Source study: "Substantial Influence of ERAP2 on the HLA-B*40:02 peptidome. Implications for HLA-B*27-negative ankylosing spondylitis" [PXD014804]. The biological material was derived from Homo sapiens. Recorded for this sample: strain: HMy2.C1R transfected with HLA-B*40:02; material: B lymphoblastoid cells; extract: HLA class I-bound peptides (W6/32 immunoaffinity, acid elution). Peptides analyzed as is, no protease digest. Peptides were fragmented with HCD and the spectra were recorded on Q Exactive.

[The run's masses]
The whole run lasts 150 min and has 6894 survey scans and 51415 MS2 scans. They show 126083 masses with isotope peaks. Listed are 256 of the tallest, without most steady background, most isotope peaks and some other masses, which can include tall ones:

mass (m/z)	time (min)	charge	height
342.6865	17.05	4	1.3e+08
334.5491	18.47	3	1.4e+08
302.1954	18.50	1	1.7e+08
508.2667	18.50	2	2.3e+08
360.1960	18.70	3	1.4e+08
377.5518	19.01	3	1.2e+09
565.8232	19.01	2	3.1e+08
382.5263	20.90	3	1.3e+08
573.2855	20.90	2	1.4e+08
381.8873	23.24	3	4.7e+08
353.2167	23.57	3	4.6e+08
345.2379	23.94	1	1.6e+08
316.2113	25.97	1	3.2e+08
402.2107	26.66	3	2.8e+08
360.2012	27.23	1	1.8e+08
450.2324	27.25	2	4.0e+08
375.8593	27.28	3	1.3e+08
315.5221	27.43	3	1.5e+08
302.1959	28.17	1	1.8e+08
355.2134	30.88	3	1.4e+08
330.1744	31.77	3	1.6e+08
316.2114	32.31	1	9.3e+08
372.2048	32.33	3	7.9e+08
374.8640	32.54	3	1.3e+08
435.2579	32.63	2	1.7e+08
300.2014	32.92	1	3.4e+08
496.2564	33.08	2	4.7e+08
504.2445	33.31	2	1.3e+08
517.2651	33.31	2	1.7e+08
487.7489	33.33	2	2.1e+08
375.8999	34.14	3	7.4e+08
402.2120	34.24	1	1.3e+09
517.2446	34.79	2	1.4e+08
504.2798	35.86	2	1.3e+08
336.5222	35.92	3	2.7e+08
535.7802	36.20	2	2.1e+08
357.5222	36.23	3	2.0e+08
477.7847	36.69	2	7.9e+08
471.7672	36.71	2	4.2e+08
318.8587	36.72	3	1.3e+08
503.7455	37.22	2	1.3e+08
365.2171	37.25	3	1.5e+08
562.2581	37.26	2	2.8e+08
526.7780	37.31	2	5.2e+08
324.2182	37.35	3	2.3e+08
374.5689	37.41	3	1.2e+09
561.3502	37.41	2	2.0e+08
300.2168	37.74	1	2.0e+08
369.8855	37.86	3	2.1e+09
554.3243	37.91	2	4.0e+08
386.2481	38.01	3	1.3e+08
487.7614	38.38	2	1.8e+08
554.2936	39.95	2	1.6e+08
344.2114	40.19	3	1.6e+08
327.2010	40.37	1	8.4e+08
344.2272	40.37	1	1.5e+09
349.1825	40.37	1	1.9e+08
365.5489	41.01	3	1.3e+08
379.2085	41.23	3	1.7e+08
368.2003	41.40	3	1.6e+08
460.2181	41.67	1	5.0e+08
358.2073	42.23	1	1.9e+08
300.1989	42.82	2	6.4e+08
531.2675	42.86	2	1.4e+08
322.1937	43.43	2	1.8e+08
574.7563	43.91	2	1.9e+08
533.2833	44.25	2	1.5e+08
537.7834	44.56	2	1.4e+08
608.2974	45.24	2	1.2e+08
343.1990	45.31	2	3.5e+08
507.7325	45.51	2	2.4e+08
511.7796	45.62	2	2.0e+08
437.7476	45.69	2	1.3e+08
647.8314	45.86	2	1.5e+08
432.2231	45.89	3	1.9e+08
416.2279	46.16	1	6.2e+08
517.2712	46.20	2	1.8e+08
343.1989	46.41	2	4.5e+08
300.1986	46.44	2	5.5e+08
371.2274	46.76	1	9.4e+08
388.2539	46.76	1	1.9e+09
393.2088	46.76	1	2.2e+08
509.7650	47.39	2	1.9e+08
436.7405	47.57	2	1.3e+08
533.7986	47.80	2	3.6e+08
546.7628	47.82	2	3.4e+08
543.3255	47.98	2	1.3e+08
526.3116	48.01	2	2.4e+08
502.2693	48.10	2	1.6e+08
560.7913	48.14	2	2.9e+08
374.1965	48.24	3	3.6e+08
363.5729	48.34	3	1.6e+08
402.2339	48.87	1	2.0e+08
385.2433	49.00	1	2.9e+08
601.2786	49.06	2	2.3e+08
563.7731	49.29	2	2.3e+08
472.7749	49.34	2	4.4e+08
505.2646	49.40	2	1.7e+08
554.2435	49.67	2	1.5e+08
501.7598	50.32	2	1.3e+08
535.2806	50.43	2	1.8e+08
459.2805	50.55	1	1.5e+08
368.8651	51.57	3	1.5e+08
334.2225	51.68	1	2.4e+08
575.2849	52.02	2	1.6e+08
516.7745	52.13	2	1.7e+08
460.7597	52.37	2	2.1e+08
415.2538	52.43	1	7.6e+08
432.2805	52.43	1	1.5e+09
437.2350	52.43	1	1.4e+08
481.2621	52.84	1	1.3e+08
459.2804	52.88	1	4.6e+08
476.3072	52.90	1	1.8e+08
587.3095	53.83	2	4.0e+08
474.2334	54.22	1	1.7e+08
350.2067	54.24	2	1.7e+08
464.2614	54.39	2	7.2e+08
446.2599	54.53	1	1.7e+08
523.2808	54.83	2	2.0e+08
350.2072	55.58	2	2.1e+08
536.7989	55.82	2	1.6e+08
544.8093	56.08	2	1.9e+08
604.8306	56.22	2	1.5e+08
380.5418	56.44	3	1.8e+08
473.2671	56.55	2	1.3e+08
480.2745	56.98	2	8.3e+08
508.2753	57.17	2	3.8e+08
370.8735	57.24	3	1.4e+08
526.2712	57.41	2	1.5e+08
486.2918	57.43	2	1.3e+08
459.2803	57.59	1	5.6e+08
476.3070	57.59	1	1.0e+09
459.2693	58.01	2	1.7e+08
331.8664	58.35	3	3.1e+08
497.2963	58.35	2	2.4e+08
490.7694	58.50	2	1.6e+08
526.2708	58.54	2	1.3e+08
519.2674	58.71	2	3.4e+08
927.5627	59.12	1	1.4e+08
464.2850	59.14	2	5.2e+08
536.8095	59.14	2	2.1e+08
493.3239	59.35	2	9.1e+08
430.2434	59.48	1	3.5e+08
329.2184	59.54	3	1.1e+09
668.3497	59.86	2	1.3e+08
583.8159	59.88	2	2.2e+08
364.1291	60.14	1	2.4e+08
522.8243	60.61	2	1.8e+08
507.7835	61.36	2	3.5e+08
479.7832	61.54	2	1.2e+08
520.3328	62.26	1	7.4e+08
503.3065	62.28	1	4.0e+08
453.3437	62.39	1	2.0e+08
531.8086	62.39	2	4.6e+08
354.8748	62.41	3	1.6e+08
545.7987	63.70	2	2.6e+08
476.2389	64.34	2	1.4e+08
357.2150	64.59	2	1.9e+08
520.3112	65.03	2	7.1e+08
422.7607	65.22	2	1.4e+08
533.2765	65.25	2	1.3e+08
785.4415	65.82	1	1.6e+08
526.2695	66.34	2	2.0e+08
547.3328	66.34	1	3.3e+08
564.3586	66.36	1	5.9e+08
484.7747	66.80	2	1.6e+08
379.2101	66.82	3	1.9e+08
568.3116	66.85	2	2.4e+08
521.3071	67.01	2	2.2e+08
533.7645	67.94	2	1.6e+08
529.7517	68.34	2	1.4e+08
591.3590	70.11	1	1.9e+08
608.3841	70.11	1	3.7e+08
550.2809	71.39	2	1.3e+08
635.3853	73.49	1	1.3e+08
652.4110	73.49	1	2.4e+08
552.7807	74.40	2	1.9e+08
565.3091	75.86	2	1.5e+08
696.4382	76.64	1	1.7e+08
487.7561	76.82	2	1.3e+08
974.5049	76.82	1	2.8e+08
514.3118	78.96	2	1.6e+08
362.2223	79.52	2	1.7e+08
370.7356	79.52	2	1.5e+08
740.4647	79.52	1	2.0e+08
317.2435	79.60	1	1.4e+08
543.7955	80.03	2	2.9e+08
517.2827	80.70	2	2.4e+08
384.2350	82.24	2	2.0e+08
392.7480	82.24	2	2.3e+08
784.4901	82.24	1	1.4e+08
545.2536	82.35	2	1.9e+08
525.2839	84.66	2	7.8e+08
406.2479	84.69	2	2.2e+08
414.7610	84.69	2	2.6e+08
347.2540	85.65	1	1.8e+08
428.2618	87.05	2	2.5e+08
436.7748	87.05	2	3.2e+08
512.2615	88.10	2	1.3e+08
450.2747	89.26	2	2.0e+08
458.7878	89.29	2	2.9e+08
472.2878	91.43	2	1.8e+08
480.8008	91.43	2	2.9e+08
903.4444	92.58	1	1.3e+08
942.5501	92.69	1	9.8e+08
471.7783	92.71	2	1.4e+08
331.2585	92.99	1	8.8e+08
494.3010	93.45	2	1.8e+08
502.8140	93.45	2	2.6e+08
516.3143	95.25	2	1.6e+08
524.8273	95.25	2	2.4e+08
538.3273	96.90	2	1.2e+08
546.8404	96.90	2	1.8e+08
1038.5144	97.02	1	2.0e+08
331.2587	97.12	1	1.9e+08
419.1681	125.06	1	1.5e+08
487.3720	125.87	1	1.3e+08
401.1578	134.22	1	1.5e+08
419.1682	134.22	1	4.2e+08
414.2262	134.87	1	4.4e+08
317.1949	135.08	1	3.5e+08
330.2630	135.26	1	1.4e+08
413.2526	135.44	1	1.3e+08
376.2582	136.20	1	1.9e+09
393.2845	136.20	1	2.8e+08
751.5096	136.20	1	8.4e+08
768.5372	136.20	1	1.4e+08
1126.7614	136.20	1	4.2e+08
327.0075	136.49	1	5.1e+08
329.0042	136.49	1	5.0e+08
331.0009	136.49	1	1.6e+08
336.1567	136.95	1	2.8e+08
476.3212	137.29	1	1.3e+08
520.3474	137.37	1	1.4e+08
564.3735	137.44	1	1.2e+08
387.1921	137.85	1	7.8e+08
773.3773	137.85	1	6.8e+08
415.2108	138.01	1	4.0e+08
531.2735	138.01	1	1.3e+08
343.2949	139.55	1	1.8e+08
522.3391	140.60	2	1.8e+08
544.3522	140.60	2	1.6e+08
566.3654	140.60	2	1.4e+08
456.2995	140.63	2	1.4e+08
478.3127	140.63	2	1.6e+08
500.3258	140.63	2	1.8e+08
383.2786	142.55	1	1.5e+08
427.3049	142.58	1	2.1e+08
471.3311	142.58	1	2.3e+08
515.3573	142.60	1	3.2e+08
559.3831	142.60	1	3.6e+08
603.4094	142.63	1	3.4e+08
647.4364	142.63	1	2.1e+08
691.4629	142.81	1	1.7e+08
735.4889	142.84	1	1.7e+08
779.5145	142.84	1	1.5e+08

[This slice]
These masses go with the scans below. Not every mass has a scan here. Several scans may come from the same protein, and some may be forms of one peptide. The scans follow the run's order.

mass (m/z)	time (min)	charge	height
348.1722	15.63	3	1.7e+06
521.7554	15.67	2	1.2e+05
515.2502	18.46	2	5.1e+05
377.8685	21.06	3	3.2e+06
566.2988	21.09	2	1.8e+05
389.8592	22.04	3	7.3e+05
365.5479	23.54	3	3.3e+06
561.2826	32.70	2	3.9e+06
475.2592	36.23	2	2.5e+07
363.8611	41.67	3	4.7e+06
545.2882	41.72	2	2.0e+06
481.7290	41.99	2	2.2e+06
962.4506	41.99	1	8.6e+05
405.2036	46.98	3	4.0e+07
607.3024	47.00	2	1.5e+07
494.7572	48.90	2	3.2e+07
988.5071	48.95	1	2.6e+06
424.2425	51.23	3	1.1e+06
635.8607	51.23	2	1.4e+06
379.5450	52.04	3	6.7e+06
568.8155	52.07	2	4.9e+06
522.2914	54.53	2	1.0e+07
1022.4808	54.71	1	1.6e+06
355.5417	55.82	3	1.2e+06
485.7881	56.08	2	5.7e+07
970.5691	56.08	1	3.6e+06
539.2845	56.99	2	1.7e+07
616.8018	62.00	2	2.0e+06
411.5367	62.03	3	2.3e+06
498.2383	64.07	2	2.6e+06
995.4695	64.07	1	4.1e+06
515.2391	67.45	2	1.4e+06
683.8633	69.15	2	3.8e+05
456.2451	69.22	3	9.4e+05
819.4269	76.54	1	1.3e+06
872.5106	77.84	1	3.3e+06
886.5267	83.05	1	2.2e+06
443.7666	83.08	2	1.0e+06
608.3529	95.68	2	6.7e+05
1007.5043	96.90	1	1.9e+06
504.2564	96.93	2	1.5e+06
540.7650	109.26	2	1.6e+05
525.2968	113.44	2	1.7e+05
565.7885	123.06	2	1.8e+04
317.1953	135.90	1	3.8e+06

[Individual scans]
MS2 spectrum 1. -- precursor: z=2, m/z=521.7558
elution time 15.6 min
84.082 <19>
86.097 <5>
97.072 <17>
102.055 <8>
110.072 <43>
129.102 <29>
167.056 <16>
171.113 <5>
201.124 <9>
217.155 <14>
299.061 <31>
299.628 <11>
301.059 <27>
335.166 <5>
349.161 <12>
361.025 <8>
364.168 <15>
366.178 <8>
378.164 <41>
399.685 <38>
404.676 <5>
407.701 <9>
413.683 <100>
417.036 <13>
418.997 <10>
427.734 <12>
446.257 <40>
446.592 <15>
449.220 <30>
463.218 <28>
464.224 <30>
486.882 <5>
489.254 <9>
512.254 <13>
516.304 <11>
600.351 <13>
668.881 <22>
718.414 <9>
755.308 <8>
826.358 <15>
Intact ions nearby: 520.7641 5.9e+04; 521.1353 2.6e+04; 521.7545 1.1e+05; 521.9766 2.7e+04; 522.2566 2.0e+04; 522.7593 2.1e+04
Assigned peaks: 217.16 y_2 +VV; 407.70 y_7^2; 366.18 b_3 +VEH; 378.16 b_6^2 +HDH; 826.36 b_7 +A; 413.68 b_7^2; 463.22 b_8^2 +V; 404.68 b_7-18^2; 201.12 a_2; 102.06 imm(E); 110.07 imm(H)
Proposed peptide: VEHHDHAVV
Estimated confidence: 0.99

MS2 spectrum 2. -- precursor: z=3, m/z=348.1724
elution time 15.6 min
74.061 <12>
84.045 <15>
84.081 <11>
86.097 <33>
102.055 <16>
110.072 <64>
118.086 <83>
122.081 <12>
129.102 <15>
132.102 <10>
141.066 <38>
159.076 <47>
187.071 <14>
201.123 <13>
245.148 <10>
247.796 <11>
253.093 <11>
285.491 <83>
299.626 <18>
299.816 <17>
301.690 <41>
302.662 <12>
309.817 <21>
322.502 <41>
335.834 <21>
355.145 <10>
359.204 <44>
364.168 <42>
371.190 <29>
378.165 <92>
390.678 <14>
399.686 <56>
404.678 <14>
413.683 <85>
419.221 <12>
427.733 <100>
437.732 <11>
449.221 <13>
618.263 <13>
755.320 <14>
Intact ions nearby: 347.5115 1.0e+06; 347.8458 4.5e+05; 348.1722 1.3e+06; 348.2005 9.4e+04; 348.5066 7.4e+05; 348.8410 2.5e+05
Assigned peaks: 118.09 y_1 +V; 618.26 b_5; 755.32 b_6 +H; 378.17 b_6^2; 413.68 b_7^2 +A; 404.68 b_7-18^2; 201.12 a_2; 84.05 imm(E-18); 102.06 imm(E); 110.07 imm(H)
Proposed peptide: VEHHDHAVV
Estimated confidence: 0.99

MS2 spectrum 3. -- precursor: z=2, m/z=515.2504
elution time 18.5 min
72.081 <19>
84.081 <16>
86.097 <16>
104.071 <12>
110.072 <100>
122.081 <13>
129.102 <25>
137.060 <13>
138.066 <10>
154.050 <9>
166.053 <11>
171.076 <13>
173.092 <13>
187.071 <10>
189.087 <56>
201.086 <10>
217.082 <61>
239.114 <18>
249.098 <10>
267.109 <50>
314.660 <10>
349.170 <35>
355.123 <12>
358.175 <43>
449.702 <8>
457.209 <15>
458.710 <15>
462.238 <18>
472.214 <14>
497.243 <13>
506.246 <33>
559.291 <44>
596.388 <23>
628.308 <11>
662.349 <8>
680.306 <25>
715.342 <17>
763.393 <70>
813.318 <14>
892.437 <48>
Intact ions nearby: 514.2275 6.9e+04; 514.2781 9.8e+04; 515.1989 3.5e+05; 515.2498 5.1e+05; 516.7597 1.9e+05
Assigned peaks: 662.35 y_6; 763.39 y_7 +T; 892.44 y_8 +E; 267.11 b_2 +HE; 449.70 b_8^2; 249.10 b_2-18; 239.11 a_2; 506.25 precursor-18^2; 86.10 imm(L/I); 110.07 imm(H)
Proposed peptide: HETGRESTL
Estimated confidence: 0.99

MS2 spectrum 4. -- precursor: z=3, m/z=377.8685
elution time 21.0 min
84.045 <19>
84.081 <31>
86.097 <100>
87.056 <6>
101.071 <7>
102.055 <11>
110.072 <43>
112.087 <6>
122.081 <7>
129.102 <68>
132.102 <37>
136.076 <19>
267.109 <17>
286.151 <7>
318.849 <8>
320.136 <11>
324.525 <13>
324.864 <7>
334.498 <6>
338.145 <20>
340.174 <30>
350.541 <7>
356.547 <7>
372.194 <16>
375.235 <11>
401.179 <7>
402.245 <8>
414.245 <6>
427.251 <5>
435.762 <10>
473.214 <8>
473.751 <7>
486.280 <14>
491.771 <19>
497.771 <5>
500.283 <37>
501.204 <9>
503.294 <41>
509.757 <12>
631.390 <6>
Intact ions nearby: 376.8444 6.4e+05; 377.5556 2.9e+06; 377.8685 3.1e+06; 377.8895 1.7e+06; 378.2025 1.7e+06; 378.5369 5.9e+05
Assigned peaks: 132.10 y_1 +L; 375.24 y_3 +RS; 503.29 y_4 +Q; 631.39 y_5 +K; 497.77 y_8^2 +EAY; 267.11 b_2 +HE; 338.15 b_3 +A; 501.20 b_4 +Y; 320.14 b_3-18; 473.21 a_4; 372.19 precursor-17^3; 84.05 imm(E-18); 84.08 imm(K-17); 86.10 imm(L/I); 101.07 imm(Q); 102.06 imm(E); 110.07 imm(H); 112.09 imm(R-17); 136.08 imm(Y)
Proposed peptide: HEAYKQRSL
Estimated confidence: 0.99

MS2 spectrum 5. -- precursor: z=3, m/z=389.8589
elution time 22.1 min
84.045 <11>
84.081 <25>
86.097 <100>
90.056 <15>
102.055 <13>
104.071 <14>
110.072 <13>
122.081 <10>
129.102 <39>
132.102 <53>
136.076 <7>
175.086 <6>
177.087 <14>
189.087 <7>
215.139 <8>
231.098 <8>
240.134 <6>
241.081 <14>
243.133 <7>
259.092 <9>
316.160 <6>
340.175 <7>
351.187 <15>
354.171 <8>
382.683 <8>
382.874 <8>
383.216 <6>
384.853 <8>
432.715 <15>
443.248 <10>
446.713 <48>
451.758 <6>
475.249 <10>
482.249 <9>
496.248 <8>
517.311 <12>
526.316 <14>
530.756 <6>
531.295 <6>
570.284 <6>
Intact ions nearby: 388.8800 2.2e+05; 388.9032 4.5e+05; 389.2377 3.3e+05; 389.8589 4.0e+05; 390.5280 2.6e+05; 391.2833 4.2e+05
Assigned peaks: 90.06 y_1 +A; 177.09 y_2 +S; 570.28 b_4; 354.17 b_5^2 +H; 382.68 b_6^2 +G; 446.71 b_7^2 +Q; 496.25 b_8^2 +V; 530.76 b_9-18^2; 84.05 imm(E-18); 102.06 imm(E); 110.07 imm(H)
Proposed peptide: REHFHGQVSA
Estimated confidence: 0.99

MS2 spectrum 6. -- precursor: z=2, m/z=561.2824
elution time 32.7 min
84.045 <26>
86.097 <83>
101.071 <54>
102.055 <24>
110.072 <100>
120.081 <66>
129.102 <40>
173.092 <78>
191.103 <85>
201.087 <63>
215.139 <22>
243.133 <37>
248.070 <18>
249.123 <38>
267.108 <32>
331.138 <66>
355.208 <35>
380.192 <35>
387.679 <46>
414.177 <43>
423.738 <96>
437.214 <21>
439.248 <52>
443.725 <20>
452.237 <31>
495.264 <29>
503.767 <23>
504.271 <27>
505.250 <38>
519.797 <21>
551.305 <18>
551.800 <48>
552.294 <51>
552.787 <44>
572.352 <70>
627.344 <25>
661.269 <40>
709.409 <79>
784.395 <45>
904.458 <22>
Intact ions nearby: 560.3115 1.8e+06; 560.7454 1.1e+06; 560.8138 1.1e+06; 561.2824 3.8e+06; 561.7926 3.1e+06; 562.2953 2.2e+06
Assigned peaks: 191.10 y_2 +TA; 201.09 b_2 +AE; 784.40 b_7; 904.46 y_8-17; 452.24 y_8-18^2; 173.09 a_2; 84.05 imm(E-18); 101.07 imm(Q); 102.06 imm(E); 120.08 imm(F)
Proposed peptide: AEQQKAQFTA
Estimated confidence: 0.90

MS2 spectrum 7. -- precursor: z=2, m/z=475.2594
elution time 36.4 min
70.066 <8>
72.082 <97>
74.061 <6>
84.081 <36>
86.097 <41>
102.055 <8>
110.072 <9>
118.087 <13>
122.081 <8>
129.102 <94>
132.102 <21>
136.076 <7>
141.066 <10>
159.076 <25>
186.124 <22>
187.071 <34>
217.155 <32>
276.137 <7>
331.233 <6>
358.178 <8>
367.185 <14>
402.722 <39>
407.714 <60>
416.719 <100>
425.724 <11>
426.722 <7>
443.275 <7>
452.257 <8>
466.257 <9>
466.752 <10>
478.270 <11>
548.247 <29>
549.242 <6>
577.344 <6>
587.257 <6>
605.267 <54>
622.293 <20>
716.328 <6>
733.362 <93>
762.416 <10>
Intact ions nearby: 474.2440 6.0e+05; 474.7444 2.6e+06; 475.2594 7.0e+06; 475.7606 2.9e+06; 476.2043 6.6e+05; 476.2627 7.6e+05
Assigned peaks: 118.09 y_1 +V; 217.16 y_2 +V; 548.25 b_4; 605.27 b_5 +G; 733.36 b_6 +K; 367.19 b_6^2; 416.72 b_7^2 +V; 587.26 b_5-18; 358.18 b_6-18^2; 407.71 b_7-18^2; 466.26 precursor-18^2; 159.08 EG-28 internal; 186.12 GK internal; 187.07 EG internal; 72.08 imm(V); 84.08 imm(K-17); 102.06 imm(E)
Proposed peptide: RDFEGKVV
Estimated confidence: 0.99

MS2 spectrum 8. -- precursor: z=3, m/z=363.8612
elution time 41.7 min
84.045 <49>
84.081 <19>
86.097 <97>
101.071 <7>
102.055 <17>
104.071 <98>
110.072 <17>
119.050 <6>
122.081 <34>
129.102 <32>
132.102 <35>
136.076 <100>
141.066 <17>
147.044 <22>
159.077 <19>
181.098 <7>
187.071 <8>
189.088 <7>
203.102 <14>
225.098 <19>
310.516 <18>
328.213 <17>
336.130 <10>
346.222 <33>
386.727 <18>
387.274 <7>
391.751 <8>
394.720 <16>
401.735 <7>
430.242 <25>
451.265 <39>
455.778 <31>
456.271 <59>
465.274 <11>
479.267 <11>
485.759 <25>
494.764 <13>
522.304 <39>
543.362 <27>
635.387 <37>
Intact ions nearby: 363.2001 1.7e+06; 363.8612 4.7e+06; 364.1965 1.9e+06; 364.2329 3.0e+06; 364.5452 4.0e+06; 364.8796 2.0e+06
Assigned peaks: 132.10 y_1 +L; 522.30 y_4 +YRA; 635.39 y_5 +I; 386.73 y_6^2 +H; 430.24 y_7^2 +S; 494.76 y_8^2 +E; 485.76 y_8-18^2; 203.10 a_2; 84.05 imm(E-18); 86.10 imm(L/I); 102.06 imm(E); 110.07 imm(H); 136.08 imm(Y)
Proposed peptide: TESHIYRAL
Estimated confidence: 0.99

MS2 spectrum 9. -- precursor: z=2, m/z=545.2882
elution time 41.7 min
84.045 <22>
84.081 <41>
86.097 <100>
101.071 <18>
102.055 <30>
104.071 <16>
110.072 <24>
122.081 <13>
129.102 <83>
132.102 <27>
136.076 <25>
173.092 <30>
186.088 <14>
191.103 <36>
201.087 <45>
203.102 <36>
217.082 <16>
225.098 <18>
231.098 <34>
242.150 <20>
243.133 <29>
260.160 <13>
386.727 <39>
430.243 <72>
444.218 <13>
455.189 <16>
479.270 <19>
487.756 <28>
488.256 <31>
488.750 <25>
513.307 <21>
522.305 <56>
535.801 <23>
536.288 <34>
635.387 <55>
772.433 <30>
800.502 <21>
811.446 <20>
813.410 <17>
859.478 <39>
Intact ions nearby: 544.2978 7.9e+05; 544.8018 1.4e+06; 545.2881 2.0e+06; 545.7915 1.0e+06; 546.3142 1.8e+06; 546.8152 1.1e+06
Same neutral mass as scan 8, at another charge and at about the same time. Shared peaks include that scan's y_1, y_4, y_5, y_6^2 and y_7^2.
Assigned peaks: 132.10 y_1 +L; 522.31 y_4 +YRA; 635.39 y_5 +I; 386.73 y_6^2 +H; 859.48 y_7 +S; 430.24 y_7^2; 231.10 b_2 +TE; 455.19 b_4 +SH; 444.22 b_7^2 +IYR; 203.10 a_2; 536.29 precursor-18^2; 217.08 ES internal; 225.10 SH internal; 84.05 imm(E-18); 86.10 imm(L/I); 102.06 imm(E); 110.07 imm(H); 136.08 imm(Y)
Proposed peptide: TESHIYRAL
Estimated confidence: 0.99

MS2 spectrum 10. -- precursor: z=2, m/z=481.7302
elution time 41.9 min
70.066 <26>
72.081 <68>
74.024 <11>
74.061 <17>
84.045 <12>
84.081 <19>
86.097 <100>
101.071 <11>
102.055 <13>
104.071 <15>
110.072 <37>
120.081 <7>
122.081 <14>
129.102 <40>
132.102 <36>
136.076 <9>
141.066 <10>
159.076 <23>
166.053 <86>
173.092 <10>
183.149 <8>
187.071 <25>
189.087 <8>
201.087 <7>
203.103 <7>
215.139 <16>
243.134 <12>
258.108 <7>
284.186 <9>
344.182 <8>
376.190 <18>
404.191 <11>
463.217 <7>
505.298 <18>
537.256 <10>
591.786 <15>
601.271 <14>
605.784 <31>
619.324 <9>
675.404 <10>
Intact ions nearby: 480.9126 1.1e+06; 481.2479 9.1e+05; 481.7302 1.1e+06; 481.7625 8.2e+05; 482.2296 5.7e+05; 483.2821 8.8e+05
Assigned peaks: 166.05 y_1 +M[Oxidation]; 376.19 y_3 +PI; 463.22 y_4 +S; 243.13 b_2 +IE; 215.14 a_2; 70.07 imm(P); 84.05 imm(E-18); 86.10 imm(L/I); 101.07 imm(Q); 102.06 imm(E)
Proposed peptide: IEQESPIM[Oxidation]
Estimated confidence: 0.98

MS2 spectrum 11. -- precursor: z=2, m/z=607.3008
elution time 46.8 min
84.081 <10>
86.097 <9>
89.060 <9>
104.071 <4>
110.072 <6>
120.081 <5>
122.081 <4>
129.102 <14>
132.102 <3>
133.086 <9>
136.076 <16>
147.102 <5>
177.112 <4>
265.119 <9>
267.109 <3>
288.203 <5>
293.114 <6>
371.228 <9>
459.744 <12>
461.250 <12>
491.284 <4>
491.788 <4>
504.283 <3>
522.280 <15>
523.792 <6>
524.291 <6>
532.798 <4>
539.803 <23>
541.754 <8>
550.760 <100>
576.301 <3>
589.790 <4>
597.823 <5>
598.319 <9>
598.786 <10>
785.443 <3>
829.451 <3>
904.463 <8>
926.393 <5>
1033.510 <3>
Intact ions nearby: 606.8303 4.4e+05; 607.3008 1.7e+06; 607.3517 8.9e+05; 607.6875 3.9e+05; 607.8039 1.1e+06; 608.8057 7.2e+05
Assigned peaks: 132.10 y_1 +L; 288.20 y_2 +R; 504.28 y_4 +SE; 461.25 y_7^2 +NFR; 293.11 b_2 +YE; 926.39 b_7; 541.75 b_8^2 +R; 904.46 y_7-17; 1033.51 y_8-17; 265.12 a_2; 598.79 precursor-17^2; 86.10 imm(L/I); 120.08 imm(F); 136.08 imm(Y)
Proposed peptide: YENFRSERL
Estimated confidence: 0.98

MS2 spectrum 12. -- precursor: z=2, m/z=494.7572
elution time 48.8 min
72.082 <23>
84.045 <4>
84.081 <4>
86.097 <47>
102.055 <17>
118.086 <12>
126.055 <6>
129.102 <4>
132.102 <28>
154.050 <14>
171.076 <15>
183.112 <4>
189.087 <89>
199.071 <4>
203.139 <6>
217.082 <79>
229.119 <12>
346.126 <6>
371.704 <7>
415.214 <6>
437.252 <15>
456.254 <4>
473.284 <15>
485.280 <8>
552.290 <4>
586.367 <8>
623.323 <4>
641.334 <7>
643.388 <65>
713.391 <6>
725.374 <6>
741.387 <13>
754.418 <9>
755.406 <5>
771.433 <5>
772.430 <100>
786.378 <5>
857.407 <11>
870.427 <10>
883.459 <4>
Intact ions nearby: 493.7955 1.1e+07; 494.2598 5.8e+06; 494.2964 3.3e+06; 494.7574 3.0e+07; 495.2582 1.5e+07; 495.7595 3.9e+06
Assigned peaks: 132.10 y_1 +L; 203.14 y_2 +A; 473.28 y_4 +RN; 586.37 y_5 +L; 643.39 y_6 +G; 772.43 y_7 +E; 217.08 b_2 +SE; 346.13 b_3 +E; 786.38 b_7; 857.41 b_8 +A; 456.25 y_4-17; 754.42 y_7-18; 755.41 y_7-17; 883.46 y_8-18; 199.07 b_2-18; 189.09 a_2; 84.05 imm(E-18); 86.10 imm(L/I); 102.06 imm(E)
Proposed peptide: SEEGLRNAL
Estimated confidence: 0.99

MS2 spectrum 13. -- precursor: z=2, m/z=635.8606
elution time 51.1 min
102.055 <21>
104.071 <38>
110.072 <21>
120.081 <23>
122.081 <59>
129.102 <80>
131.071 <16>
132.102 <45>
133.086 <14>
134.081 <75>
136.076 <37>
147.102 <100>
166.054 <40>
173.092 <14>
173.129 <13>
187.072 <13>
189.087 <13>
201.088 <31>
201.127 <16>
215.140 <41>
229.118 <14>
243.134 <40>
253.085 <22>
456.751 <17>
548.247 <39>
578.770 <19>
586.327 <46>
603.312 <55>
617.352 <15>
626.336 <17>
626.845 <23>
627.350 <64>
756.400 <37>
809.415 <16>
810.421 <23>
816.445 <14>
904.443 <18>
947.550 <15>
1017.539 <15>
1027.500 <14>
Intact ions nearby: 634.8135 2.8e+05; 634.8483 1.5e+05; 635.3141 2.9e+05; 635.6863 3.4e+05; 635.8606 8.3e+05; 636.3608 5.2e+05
Assigned peaks: 627.35 b_5; 756.40 b_6 +E; 456.75 b_7^2 +R; 626.85 precursor-18^2; 102.06 imm(E)
Proposed peptide: RELEVERQIV
Estimated confidence: 0.90

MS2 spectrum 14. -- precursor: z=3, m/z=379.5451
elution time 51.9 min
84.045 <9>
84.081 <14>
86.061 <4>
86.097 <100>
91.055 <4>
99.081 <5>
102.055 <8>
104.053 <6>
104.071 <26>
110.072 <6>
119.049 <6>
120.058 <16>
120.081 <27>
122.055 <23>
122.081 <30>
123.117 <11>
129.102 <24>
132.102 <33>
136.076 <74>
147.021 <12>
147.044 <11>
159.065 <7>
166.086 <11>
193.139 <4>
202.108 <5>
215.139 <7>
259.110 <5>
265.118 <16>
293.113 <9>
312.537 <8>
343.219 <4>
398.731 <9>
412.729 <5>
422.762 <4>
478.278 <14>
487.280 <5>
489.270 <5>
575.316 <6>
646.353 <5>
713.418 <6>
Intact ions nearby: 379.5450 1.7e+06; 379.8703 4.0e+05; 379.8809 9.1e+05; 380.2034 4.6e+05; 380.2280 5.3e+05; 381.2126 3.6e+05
Assigned peaks: 132.10 y_1 +L; 422.76 y_7^2; 487.28 y_8^2 +E; 293.11 b_2 +YE; 713.42 y_6-18; 478.28 y_8-18^2; 265.12 a_2; 84.05 imm(E-18); 84.08 imm(K-17); 86.10 imm(L/I); 102.06 imm(E); 136.08 imm(Y)
Proposed peptide: YELKEKDVL
Estimated confidence: 0.90

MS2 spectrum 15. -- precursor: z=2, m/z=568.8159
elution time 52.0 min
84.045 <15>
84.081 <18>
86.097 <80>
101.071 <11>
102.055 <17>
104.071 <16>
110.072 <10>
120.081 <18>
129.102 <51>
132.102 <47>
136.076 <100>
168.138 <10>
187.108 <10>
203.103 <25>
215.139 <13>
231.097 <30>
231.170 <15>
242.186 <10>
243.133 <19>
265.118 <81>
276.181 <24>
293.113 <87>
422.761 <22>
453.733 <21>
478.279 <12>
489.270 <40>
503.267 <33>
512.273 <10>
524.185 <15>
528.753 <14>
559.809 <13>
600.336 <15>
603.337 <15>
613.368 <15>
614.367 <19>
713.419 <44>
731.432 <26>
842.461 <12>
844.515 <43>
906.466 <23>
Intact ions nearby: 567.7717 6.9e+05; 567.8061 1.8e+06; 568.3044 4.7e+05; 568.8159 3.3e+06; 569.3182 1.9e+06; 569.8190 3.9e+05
Same neutral mass as scan 14, at another charge and at about the same time. The peaks in common include that scan's b_2, y_1 and y_7^2.
Assigned peaks: 132.10 y_1 +L; 231.17 y_2 +V; 603.34 y_5 +EKD; 731.43 y_6 +K; 844.52 y_7 +L; 422.76 y_7^2; 293.11 b_2 +YE; 906.47 b_7; 453.73 b_7^2; 503.27 b_8^2 +V; 713.42 y_6-18; 478.28 y_8-18^2; 265.12 a_2; 559.81 precursor-18^2; 215.14 EL-28 internal; 242.19 LK internal; 243.13 EL internal; 84.05 imm(E-18); 84.08 imm(K-17); 86.10 imm(L/I); 102.06 imm(E); 136.08 imm(Y)
Proposed peptide: YELKEKDVL
Estimated confidence: 0.99

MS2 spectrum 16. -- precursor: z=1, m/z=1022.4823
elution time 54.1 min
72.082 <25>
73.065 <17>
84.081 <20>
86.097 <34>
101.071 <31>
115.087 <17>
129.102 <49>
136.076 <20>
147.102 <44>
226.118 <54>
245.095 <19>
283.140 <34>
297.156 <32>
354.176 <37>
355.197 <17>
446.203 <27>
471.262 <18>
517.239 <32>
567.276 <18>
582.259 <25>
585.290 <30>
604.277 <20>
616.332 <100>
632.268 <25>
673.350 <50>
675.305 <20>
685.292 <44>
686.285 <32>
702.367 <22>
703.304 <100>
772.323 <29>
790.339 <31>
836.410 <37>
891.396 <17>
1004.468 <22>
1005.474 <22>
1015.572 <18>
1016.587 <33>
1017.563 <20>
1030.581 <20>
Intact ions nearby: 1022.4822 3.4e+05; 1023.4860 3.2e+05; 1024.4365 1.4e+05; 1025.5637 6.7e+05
Assigned peaks: 616.33 y_6; 673.35 y_7 +G; 836.41 y_8 +Y; 632.27 b_6; 703.30 b_7 +A; 790.34 b_8 +S; 891.40 b_9 +T; 685.29 b_7-18; 686.29 b_7-17; 772.32 b_8-18; 604.28 a_6; 1004.47 precursor-18; 226.12 PQ internal; 283.14 GPQ internal; 297.16 PQA internal; 354.18 GPQA internal; 446.20 YGPQ internal; 86.10 imm(L/I); 101.07 imm(Q); 136.08 imm(Y); 1005.47 precursor-18 13C
Proposed peptide: GEYGPQASTL
Estimated confidence: 0.99

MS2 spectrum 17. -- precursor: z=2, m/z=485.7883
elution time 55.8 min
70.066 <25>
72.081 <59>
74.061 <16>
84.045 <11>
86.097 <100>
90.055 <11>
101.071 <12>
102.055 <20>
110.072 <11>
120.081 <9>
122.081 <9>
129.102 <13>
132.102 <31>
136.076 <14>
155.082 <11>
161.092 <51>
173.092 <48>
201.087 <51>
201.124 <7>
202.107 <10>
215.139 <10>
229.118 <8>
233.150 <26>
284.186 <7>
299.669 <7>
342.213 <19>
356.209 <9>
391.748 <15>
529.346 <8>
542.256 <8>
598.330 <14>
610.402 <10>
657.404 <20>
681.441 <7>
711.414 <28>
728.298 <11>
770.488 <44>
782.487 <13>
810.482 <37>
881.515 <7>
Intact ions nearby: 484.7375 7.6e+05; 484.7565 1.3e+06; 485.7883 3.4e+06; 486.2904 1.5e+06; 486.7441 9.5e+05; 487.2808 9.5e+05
Assigned peaks: 90.06 y_1 +A; 161.09 y_2 +A; 529.35 y_5 +RLV; 657.40 y_6 +Q; 770.49 y_7 +L; 201.09 b_2 +AE; 598.33 b_5 +LQR; 299.67 b_5^2; 711.41 b_6 +L; 356.21 b_6^2; 810.48 b_7 +V; 881.52 b_8 +A; 173.09 a_2; 782.49 a_7; 72.08 imm(V); 84.05 imm(E-18); 86.10 imm(L/I); 101.07 imm(Q); 102.06 imm(E)
Proposed peptide: AELQRLVAA
Estimated confidence: 0.99

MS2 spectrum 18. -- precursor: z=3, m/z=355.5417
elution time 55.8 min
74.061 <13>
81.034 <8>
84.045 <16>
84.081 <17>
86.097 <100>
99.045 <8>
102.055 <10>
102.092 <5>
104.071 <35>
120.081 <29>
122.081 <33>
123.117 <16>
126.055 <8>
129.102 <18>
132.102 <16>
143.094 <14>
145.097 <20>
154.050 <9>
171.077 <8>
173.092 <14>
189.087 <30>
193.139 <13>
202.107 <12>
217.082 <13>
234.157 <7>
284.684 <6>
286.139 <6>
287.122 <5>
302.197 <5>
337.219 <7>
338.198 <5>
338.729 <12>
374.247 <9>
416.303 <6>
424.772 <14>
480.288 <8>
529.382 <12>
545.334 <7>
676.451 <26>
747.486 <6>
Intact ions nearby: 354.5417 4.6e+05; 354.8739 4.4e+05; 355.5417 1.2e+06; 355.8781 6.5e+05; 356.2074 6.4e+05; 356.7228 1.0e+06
Assigned peaks: 132.10 y_1 +L; 416.30 y_3 +RK; 529.38 y_4 +I; 676.45 y_5 +F; 338.73 y_5^2; 747.49 y_6 +A; 374.25 y_6^2; 424.77 y_7^2 +T; 217.08 b_2 +SE; 480.29 y_8-18^2; 189.09 a_2; 145.10 TA-28 internal; 173.09 TA internal; 74.06 imm(T); 84.05 imm(E-18); 84.08 imm(K-17); 86.10 imm(L/I); 102.06 imm(E); 120.08 imm(F)
Proposed peptide: SETAFIRKL
Estimated confidence: 0.99

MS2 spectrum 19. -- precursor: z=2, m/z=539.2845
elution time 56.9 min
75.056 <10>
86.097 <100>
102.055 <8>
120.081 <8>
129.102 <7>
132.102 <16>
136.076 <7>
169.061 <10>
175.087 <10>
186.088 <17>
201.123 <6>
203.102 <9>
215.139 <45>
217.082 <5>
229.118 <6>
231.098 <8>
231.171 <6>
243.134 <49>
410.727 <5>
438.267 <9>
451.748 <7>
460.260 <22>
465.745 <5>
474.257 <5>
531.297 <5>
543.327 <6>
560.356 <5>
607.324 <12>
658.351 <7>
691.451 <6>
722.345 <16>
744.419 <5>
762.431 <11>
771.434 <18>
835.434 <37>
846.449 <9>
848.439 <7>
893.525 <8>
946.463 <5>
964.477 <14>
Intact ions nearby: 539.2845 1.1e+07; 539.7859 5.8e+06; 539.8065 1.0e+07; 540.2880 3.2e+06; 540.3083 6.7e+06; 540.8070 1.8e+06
Assigned peaks: 607.32 y_5; 722.35 y_6 +D; 835.43 y_7 +L; 964.48 y_8 +E; 243.13 b_2 +IE; 543.33 y_5-64; 658.35 y_6-64; 771.43 y_7-64; 946.46 y_8-18; 215.14 a_2; 201.12 LD-28 internal; 229.12 LD internal; 86.10 imm(L/I); 102.06 imm(E)
Proposed peptide: IELDM[Oxidation]RTIA
Estimated confidence: 0.99

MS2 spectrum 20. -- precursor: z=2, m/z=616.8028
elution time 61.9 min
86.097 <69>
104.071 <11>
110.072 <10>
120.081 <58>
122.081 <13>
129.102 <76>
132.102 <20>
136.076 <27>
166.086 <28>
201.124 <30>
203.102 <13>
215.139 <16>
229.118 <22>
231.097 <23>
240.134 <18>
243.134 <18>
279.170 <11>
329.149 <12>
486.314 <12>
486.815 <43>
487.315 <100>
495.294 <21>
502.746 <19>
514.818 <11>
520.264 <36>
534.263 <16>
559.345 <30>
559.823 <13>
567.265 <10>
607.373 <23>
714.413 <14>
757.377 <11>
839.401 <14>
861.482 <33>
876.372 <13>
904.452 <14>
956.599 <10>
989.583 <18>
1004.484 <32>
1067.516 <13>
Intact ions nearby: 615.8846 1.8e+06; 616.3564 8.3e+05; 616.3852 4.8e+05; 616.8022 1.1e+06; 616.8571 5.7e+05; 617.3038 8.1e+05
Assigned peaks: 166.09 y_1 +F; 329.15 y_2 +Y; 1004.48 y_7; 502.75 y_7^2; 567.27 y_8^2 +E; 229.12 b_2 +VE; 757.38 b_6; 904.45 b_7 +F; 1067.52 b_8 +Y; 534.26 b_8^2; 201.12 a_2; 120.08 imm(F); 136.08 imm(Y)
Proposed peptide: VEKERDFYF
Estimated confidence: 0.99

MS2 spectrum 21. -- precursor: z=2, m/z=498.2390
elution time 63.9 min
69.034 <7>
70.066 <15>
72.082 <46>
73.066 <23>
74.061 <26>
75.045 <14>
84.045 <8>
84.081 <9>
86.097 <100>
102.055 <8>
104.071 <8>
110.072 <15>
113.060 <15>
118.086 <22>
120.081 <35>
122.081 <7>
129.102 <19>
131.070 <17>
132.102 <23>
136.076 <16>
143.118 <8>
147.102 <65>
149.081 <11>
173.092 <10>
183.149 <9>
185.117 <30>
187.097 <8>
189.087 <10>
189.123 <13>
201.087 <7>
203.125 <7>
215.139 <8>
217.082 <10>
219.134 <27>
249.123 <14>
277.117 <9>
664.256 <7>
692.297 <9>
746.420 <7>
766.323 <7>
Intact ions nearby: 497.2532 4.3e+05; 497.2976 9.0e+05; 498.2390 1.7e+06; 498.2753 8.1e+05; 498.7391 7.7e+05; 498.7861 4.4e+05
Assigned peaks: 118.09 y_1 +V; 219.13 y_2 +T; 277.12 b_2 +FE; 664.26 b_6; 249.12 a_2; 72.08 imm(V); 74.06 imm(T); 84.05 imm(E-18); 86.10 imm(L/I); 102.06 imm(E); 120.08 imm(F)
Proposed peptide: FEDGSQLTV
Estimated confidence: 0.98

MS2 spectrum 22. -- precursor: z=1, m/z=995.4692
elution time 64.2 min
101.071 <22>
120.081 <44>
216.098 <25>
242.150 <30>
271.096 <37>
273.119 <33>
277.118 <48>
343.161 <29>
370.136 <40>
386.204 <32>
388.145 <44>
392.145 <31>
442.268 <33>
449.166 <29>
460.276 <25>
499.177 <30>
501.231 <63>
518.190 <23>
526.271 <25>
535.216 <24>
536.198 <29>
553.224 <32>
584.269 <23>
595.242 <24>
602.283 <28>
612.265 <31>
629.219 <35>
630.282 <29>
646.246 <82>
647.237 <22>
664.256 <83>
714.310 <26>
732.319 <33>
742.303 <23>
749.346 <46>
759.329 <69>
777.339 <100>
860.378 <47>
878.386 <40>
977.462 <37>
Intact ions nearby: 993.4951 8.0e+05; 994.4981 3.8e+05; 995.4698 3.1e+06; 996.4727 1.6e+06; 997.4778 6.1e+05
Assigned peaks: 460.28 y_4; 277.12 b_2 +FE; 392.15 b_3 +D; 449.17 b_4 +G; 536.20 b_5 +S; 664.26 b_6 +Q; 777.34 b_7 +L; 878.39 b_8 +T; 442.27 y_4-18; 518.19 b_5-18; 646.25 b_6-18; 759.33 b_7-18; 860.38 b_8-18; 749.35 a_7; 977.46 precursor-18; 216.10 SQ internal; 242.15 QL internal; 273.12 GSQ internal; 386.20 GSQL internal; 388.15 DGSQ internal; 101.07 imm(Q); 120.08 imm(F)
Proposed peptide: FEDGSQLTV
Estimated confidence: 0.99

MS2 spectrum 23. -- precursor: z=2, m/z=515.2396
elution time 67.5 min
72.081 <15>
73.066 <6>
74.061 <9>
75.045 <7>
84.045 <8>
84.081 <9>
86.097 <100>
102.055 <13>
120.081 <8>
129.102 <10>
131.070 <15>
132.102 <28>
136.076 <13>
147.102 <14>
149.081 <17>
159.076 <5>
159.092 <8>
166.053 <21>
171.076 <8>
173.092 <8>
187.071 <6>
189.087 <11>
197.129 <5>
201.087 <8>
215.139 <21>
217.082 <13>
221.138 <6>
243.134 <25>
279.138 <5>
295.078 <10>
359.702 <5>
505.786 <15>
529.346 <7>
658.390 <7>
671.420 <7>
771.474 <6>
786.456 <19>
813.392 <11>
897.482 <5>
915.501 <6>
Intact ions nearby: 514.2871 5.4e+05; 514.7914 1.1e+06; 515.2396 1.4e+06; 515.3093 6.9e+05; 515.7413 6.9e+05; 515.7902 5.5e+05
Assigned peaks: 166.05 y_1 +M[Oxidation]; 279.14 y_2 +L; 813.39 y_6; 217.08 b_2 +TD; 102.06 y_1-64; 215.14 y_2-64; 74.06 a_1; 189.09 a_2; 84.08 imm(K-17); 86.10 imm(L/I); 136.08 imm(Y); 159.09 imm(W)
Proposed peptide: TDWKGYLM[Oxidation]
Estimated confidence: 0.90

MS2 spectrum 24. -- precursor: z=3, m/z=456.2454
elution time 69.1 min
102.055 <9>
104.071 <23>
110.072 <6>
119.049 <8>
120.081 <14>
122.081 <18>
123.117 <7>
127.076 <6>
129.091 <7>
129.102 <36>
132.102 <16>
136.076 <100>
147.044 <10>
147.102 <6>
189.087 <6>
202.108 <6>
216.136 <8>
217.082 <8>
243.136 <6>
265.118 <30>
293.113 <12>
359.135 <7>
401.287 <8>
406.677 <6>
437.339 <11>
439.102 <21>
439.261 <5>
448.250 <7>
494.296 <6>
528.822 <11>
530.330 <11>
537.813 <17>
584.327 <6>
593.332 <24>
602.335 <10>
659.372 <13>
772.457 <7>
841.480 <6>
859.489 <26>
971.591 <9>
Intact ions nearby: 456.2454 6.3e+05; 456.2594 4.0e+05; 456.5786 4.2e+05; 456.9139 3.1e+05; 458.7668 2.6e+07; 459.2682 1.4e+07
Assigned peaks: 132.10 y_1 +L; 401.29 y_3 +LR; 530.33 y_4 +E; 659.37 y_5 +E; 772.46 y_6 +L; 859.49 y_7 +S; 494.30 y_8^2 +K; 537.81 y_9^2 +S; 602.34 y_10^2 +E; 293.11 b_2 +YE; 841.48 y_7-18; 593.33 y_10-18^2; 265.12 a_2; 189.09 ES-28 internal; 216.14 SK internal; 217.08 ES internal; 243.14 LE internal; 102.06 imm(E); 136.08 imm(Y)
Proposed peptide: YESKSLEELRL
Estimated confidence: 0.99

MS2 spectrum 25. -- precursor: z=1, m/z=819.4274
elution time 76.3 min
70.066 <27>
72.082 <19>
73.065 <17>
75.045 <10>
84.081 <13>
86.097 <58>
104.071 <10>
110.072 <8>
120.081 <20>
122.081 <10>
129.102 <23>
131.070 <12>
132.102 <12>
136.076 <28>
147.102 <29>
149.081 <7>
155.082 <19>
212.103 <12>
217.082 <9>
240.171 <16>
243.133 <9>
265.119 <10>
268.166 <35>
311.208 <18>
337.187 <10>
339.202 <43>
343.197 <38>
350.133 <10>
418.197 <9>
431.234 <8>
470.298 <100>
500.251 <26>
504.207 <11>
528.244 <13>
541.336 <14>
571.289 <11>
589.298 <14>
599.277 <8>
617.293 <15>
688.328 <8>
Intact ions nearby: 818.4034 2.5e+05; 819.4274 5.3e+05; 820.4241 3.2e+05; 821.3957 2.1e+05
Assigned peaks: 132.10 y_1 +L; 470.30 y_5; 541.34 y_6 +A; 350.13 b_3 +YDA; 504.21 b_5 +PG; 617.29 b_6 +I; 688.33 b_7 +A; 599.28 b_6-18; 589.30 a_6; 268.17 PGI internal; 339.20 APGI internal; 70.07 imm(P); 86.10 imm(L/I); 136.08 imm(Y)
Proposed peptide: YDAPGIAL
Estimated confidence: 0.99

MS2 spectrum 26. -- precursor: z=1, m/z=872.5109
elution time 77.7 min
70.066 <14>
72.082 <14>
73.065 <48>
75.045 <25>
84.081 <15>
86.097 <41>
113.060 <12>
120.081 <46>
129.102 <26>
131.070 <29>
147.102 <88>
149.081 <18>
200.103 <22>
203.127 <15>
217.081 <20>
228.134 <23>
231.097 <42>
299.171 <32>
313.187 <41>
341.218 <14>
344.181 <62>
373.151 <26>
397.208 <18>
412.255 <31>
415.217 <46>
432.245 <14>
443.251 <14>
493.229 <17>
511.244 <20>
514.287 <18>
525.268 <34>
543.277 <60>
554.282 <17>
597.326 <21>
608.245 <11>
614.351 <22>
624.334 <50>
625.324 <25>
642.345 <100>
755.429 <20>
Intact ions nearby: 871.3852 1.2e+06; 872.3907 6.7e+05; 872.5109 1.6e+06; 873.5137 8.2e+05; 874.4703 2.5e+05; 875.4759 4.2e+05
Assigned peaks: 231.10 b_2 +TE; 344.18 b_3 +L; 415.22 b_4 +A; 543.28 b_5 +Q; 642.35 b_6 +V; 755.43 b_7 +I; 397.21 b_4-18; 525.27 b_5-18; 624.33 b_6-18; 625.32 b_6-17; 614.35 a_6; 200.10 AQ internal; 228.13 QV internal; 299.17 AQV internal; 313.19 LAQ internal; 341.22 QVI internal; 412.26 LAQV internal; 72.08 imm(V); 86.10 imm(L/I)
Proposed peptide: TELAQVIV
Estimated confidence: 0.95

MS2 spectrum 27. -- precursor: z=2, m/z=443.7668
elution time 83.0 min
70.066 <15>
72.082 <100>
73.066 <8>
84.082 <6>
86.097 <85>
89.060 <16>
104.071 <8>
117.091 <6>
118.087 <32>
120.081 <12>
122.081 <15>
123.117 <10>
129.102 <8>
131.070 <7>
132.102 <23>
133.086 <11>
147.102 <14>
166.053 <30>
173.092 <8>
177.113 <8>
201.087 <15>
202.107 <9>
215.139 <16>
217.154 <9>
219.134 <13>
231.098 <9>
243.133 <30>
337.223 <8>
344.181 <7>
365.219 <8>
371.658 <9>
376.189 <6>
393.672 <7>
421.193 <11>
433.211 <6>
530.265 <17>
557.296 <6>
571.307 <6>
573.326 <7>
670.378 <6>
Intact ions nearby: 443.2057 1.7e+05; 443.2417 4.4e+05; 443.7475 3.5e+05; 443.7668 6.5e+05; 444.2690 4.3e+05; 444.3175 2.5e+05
Assigned peaks: 118.09 y_1 +V; 217.15 y_2 +V; 231.10 b_2 +TE; 344.18 b_3 +I; 571.31 b_6 +IGG; 670.38 b_7 +V; 215.14 EI-28 internal; 243.13 EI internal; 72.08 imm(V); 86.10 imm(L/I)
Proposed peptide: TEIIGGVVV
Estimated confidence: 0.98

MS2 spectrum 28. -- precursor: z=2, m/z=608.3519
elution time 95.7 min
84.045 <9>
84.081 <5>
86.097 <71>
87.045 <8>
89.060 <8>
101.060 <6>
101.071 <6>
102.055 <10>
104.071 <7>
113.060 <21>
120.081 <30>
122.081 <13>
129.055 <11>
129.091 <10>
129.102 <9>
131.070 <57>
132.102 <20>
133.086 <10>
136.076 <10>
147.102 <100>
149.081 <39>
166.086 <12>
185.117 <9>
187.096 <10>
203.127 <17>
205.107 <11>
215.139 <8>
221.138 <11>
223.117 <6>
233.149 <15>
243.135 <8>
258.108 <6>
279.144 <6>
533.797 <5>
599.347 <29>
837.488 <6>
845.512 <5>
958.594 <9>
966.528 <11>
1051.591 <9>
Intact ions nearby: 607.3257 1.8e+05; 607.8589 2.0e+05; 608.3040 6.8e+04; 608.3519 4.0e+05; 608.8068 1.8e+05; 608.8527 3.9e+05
Assigned peaks: 132.10 y_1 +L; 233.15 y_2 +T; 845.51 y_7; 958.59 y_8 +I; 258.11 b_2 +QE; 215.14 y_2-18; 837.49 b_7-17; 966.53 b_8-17; 533.80 b_9-18^2; 101.07 a_1; 599.35 precursor-18^2; 84.05 imm(E-18); 86.10 imm(L/I); 102.06 imm(E)
Proposed peptide: QEITRLLETL
Estimated confidence: 0.80

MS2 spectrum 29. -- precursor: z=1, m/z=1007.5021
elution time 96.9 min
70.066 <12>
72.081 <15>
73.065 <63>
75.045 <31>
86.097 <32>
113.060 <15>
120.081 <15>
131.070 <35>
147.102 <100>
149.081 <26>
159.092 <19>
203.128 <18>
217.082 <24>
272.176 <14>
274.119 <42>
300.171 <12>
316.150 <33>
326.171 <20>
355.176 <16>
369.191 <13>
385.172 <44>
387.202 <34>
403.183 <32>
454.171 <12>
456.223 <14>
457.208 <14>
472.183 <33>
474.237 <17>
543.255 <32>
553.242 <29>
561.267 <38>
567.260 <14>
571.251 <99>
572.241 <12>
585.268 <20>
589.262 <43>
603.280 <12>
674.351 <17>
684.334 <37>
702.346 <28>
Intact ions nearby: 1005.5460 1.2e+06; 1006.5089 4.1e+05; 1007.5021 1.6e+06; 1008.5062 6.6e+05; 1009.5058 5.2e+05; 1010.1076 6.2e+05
Assigned peaks: 217.08 b_2 +SE; 316.15 b_3 +V; 403.18 b_4 +S; 589.26 b_5 +W; 702.35 b_6 +I; 674.35 y_6-18; 385.17 b_4-18; 571.25 b_5-18; 684.33 b_6-18; 561.27 a_5; 369.19 SWI-18 internal; 387.20 SWI internal; 474.24 SWIS internal; 72.08 imm(V); 86.10 imm(L/I); 159.09 imm(W)
Proposed peptide: SEVSWISSI
Estimated confidence: 0.99

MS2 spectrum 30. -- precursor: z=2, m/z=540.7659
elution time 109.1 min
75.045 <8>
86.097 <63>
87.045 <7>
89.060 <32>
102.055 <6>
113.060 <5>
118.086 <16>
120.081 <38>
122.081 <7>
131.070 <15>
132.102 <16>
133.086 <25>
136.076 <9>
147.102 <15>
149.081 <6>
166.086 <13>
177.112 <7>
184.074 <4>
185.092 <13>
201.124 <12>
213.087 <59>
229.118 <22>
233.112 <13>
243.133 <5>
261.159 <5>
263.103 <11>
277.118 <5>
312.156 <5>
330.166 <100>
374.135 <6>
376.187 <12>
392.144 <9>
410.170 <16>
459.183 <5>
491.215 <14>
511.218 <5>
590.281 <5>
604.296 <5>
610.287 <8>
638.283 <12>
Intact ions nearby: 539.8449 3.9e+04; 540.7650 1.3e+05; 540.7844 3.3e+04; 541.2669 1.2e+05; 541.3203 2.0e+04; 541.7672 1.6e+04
Assigned peaks: 118.09 y_1 +V; 233.11 y_2 +D; 330.17 y_3 +P; 229.12 b_2 +VE; 376.19 b_3 +F; 491.22 b_4 +D; 638.28 b_5 +F; 312.16 y_3-18; 201.12 a_2; 610.29 a_5; 185.09 PD-28 internal; 213.09 PD internal; 261.16 FI internal; 263.10 FD internal; 277.12 EF internal; 374.14 EFD-18 internal; 392.14 EFD internal; 410.17 FDF internal; 86.10 imm(L/I); 102.06 imm(E); 120.08 imm(F)
Proposed peptide: VEFDFIPDV
Estimated confidence: 0.99

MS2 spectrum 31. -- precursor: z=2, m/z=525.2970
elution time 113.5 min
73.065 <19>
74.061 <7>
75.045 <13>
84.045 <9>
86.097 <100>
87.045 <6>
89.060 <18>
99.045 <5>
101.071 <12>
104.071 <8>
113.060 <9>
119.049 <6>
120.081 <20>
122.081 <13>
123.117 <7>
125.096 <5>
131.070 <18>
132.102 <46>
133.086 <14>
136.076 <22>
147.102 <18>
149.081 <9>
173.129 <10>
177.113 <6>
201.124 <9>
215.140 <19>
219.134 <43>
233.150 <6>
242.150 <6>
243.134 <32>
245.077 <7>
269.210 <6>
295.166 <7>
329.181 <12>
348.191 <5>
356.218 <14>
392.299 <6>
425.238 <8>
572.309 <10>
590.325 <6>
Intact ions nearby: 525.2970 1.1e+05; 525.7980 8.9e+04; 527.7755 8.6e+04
Assigned peaks: 132.10 y_1 +L; 219.13 y_2 +S; 243.13 b_2 +LE; 356.22 b_3 +L; 590.33 b_5 +FS; 201.12 y_2-18; 329.18 y_3-18; 572.31 b_5-18; 215.14 a_2; 242.15 LQ internal; 348.19 LFS internal; 84.05 imm(E-18); 86.10 imm(L/I); 101.07 imm(Q); 120.08 imm(F)
Proposed peptide: LELFSLQSL
Estimated confidence: 0.90

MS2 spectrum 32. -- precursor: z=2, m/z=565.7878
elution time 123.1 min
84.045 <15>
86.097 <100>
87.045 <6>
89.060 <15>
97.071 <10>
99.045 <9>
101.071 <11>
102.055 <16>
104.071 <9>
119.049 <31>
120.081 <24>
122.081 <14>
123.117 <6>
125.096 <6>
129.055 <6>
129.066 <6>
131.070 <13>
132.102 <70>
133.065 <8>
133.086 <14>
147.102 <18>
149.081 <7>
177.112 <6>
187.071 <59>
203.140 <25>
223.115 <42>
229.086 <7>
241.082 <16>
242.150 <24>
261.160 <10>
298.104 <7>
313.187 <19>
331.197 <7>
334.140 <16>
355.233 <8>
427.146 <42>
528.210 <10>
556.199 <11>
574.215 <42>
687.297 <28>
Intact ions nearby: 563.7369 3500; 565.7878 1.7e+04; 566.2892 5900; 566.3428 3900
Assigned peaks: 132.10 y_1 +L; 203.14 y_2 +A; 331.20 y_3 +Q; 241.08 b_2 +[Gln->pyro-Glu]-QE; 298.10 b_3 +G; 427.15 b_4 +E; 574.22 b_5 +F; 687.30 b_6 +L; 313.19 y_3-18; 556.20 b_5-18; 84.05 a_1; 187.07 EG internal; 242.15 LQ internal; 261.16 FL internal; 334.14 GEF internal; 355.23 LLQ internal; 86.10 imm(L/I); 101.07 imm(Q); 102.06 imm(E); 120.08 imm(F)
Proposed peptide: [Gln->pyro-Glu]-QEGEFLLQAL
Estimated confidence: 0.99

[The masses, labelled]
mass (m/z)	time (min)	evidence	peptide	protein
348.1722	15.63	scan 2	VEHHDHAVV	AIFM1
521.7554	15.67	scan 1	VEHHDHAVV	AIFM1
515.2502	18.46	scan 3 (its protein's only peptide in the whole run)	HETGRESTL	UTP20 (rests on one peptide)
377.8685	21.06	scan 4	HEAYKQRSL	NQO2
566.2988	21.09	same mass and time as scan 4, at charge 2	HEAYKQRSL	NQO2
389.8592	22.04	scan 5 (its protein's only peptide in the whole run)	REHFHGQVSA	RAB36 (rests on one peptide)
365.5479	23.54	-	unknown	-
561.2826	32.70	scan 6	AEQQKAQFTA	TIMM8B
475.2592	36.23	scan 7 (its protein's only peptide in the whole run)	RDFEGKVV	POLR1H (rests on one peptide)
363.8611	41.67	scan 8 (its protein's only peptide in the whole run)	TESHIYRAL	CYB561D2 (rests on one peptide)
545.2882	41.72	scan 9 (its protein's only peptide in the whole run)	TESHIYRAL	CYB561D2 (rests on one peptide)
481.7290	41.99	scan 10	IEQESPIM[Oxidation]	ARFGAP3
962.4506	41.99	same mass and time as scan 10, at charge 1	IEQESPIM[Oxidation]	ARFGAP3
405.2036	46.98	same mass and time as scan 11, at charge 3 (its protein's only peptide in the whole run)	YENFRSERL	SEPTIN2 (rests on one peptide)
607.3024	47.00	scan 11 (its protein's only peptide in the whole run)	YENFRSERL	SEPTIN2 (rests on one peptide)
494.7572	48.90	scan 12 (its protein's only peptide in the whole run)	SEEGLRNAL	SLIRP (rests on one peptide)
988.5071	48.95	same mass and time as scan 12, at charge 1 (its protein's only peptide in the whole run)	SEEGLRNAL	SLIRP (rests on one peptide)
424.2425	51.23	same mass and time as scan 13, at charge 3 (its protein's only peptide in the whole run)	RELEVERQIV	PKP4 (rests on one peptide)
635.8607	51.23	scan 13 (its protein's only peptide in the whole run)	RELEVERQIV	PKP4 (rests on one peptide)
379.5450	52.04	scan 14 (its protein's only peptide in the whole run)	YELKEKDVL	SNIP1 (rests on one peptide)
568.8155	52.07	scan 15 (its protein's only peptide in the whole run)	YELKEKDVL	SNIP1 (rests on one peptide)
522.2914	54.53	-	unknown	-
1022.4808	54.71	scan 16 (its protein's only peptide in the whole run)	GEYGPQASTL	STXBP4 (rests on one peptide)
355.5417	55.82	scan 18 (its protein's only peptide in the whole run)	SETAFIRKL	PBLD (rests on one peptide)
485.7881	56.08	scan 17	AELQRLVAA	TIMM8B
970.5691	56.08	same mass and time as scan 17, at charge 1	AELQRLVAA	TIMM8B
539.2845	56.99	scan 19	IELDM[Oxidation]RTIA	BLOC1S1
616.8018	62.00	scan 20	VEKERDFYF	MAPRE2
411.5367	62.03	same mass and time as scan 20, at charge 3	VEKERDFYF	MAPRE2
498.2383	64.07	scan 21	FEDGSQLTV	KDM4B
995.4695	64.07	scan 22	FEDGSQLTV	KDM4B
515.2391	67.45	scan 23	TDWKGYLM[Oxidation]	L3MBTL2
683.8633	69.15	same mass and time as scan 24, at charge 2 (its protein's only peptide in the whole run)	YESKSLEELRL	NUP98 (rests on one peptide)
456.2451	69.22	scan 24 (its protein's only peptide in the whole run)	YESKSLEELRL	NUP98 (rests on one peptide)
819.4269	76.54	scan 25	YDAPGIAL	PACC1
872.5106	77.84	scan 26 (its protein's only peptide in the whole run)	TELAQVIV	GLYR1 (rests on one peptide)
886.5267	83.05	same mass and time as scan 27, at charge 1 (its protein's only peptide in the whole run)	TEIIGGVVV	PLEKHA2 (rests on one peptide)
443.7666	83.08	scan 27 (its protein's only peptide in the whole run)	TEIIGGVVV	PLEKHA2 (rests on one peptide)
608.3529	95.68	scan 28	QEITRLLETL (uncertain)	TRIM23, if the peptide is right
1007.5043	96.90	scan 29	SEVSWISSI	SLC16A1
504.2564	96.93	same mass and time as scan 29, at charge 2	SEVSWISSI	SLC16A1
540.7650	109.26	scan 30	VEFDFIPDV	PSAT1
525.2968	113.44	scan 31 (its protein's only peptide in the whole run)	LELFSLQSL	CCDC14 (rests on one peptide)
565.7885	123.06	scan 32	[Gln->pyro-Glu]-QEGEFLLQAL	AHR
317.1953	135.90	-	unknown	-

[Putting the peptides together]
- Scans 6 and 17: 2 peptides of Mitochondrial import inner membrane translocase subunit Tim8 B (TIMM8B, Q9Y5J9). These scans cover residues 10-27 of its 83 residues.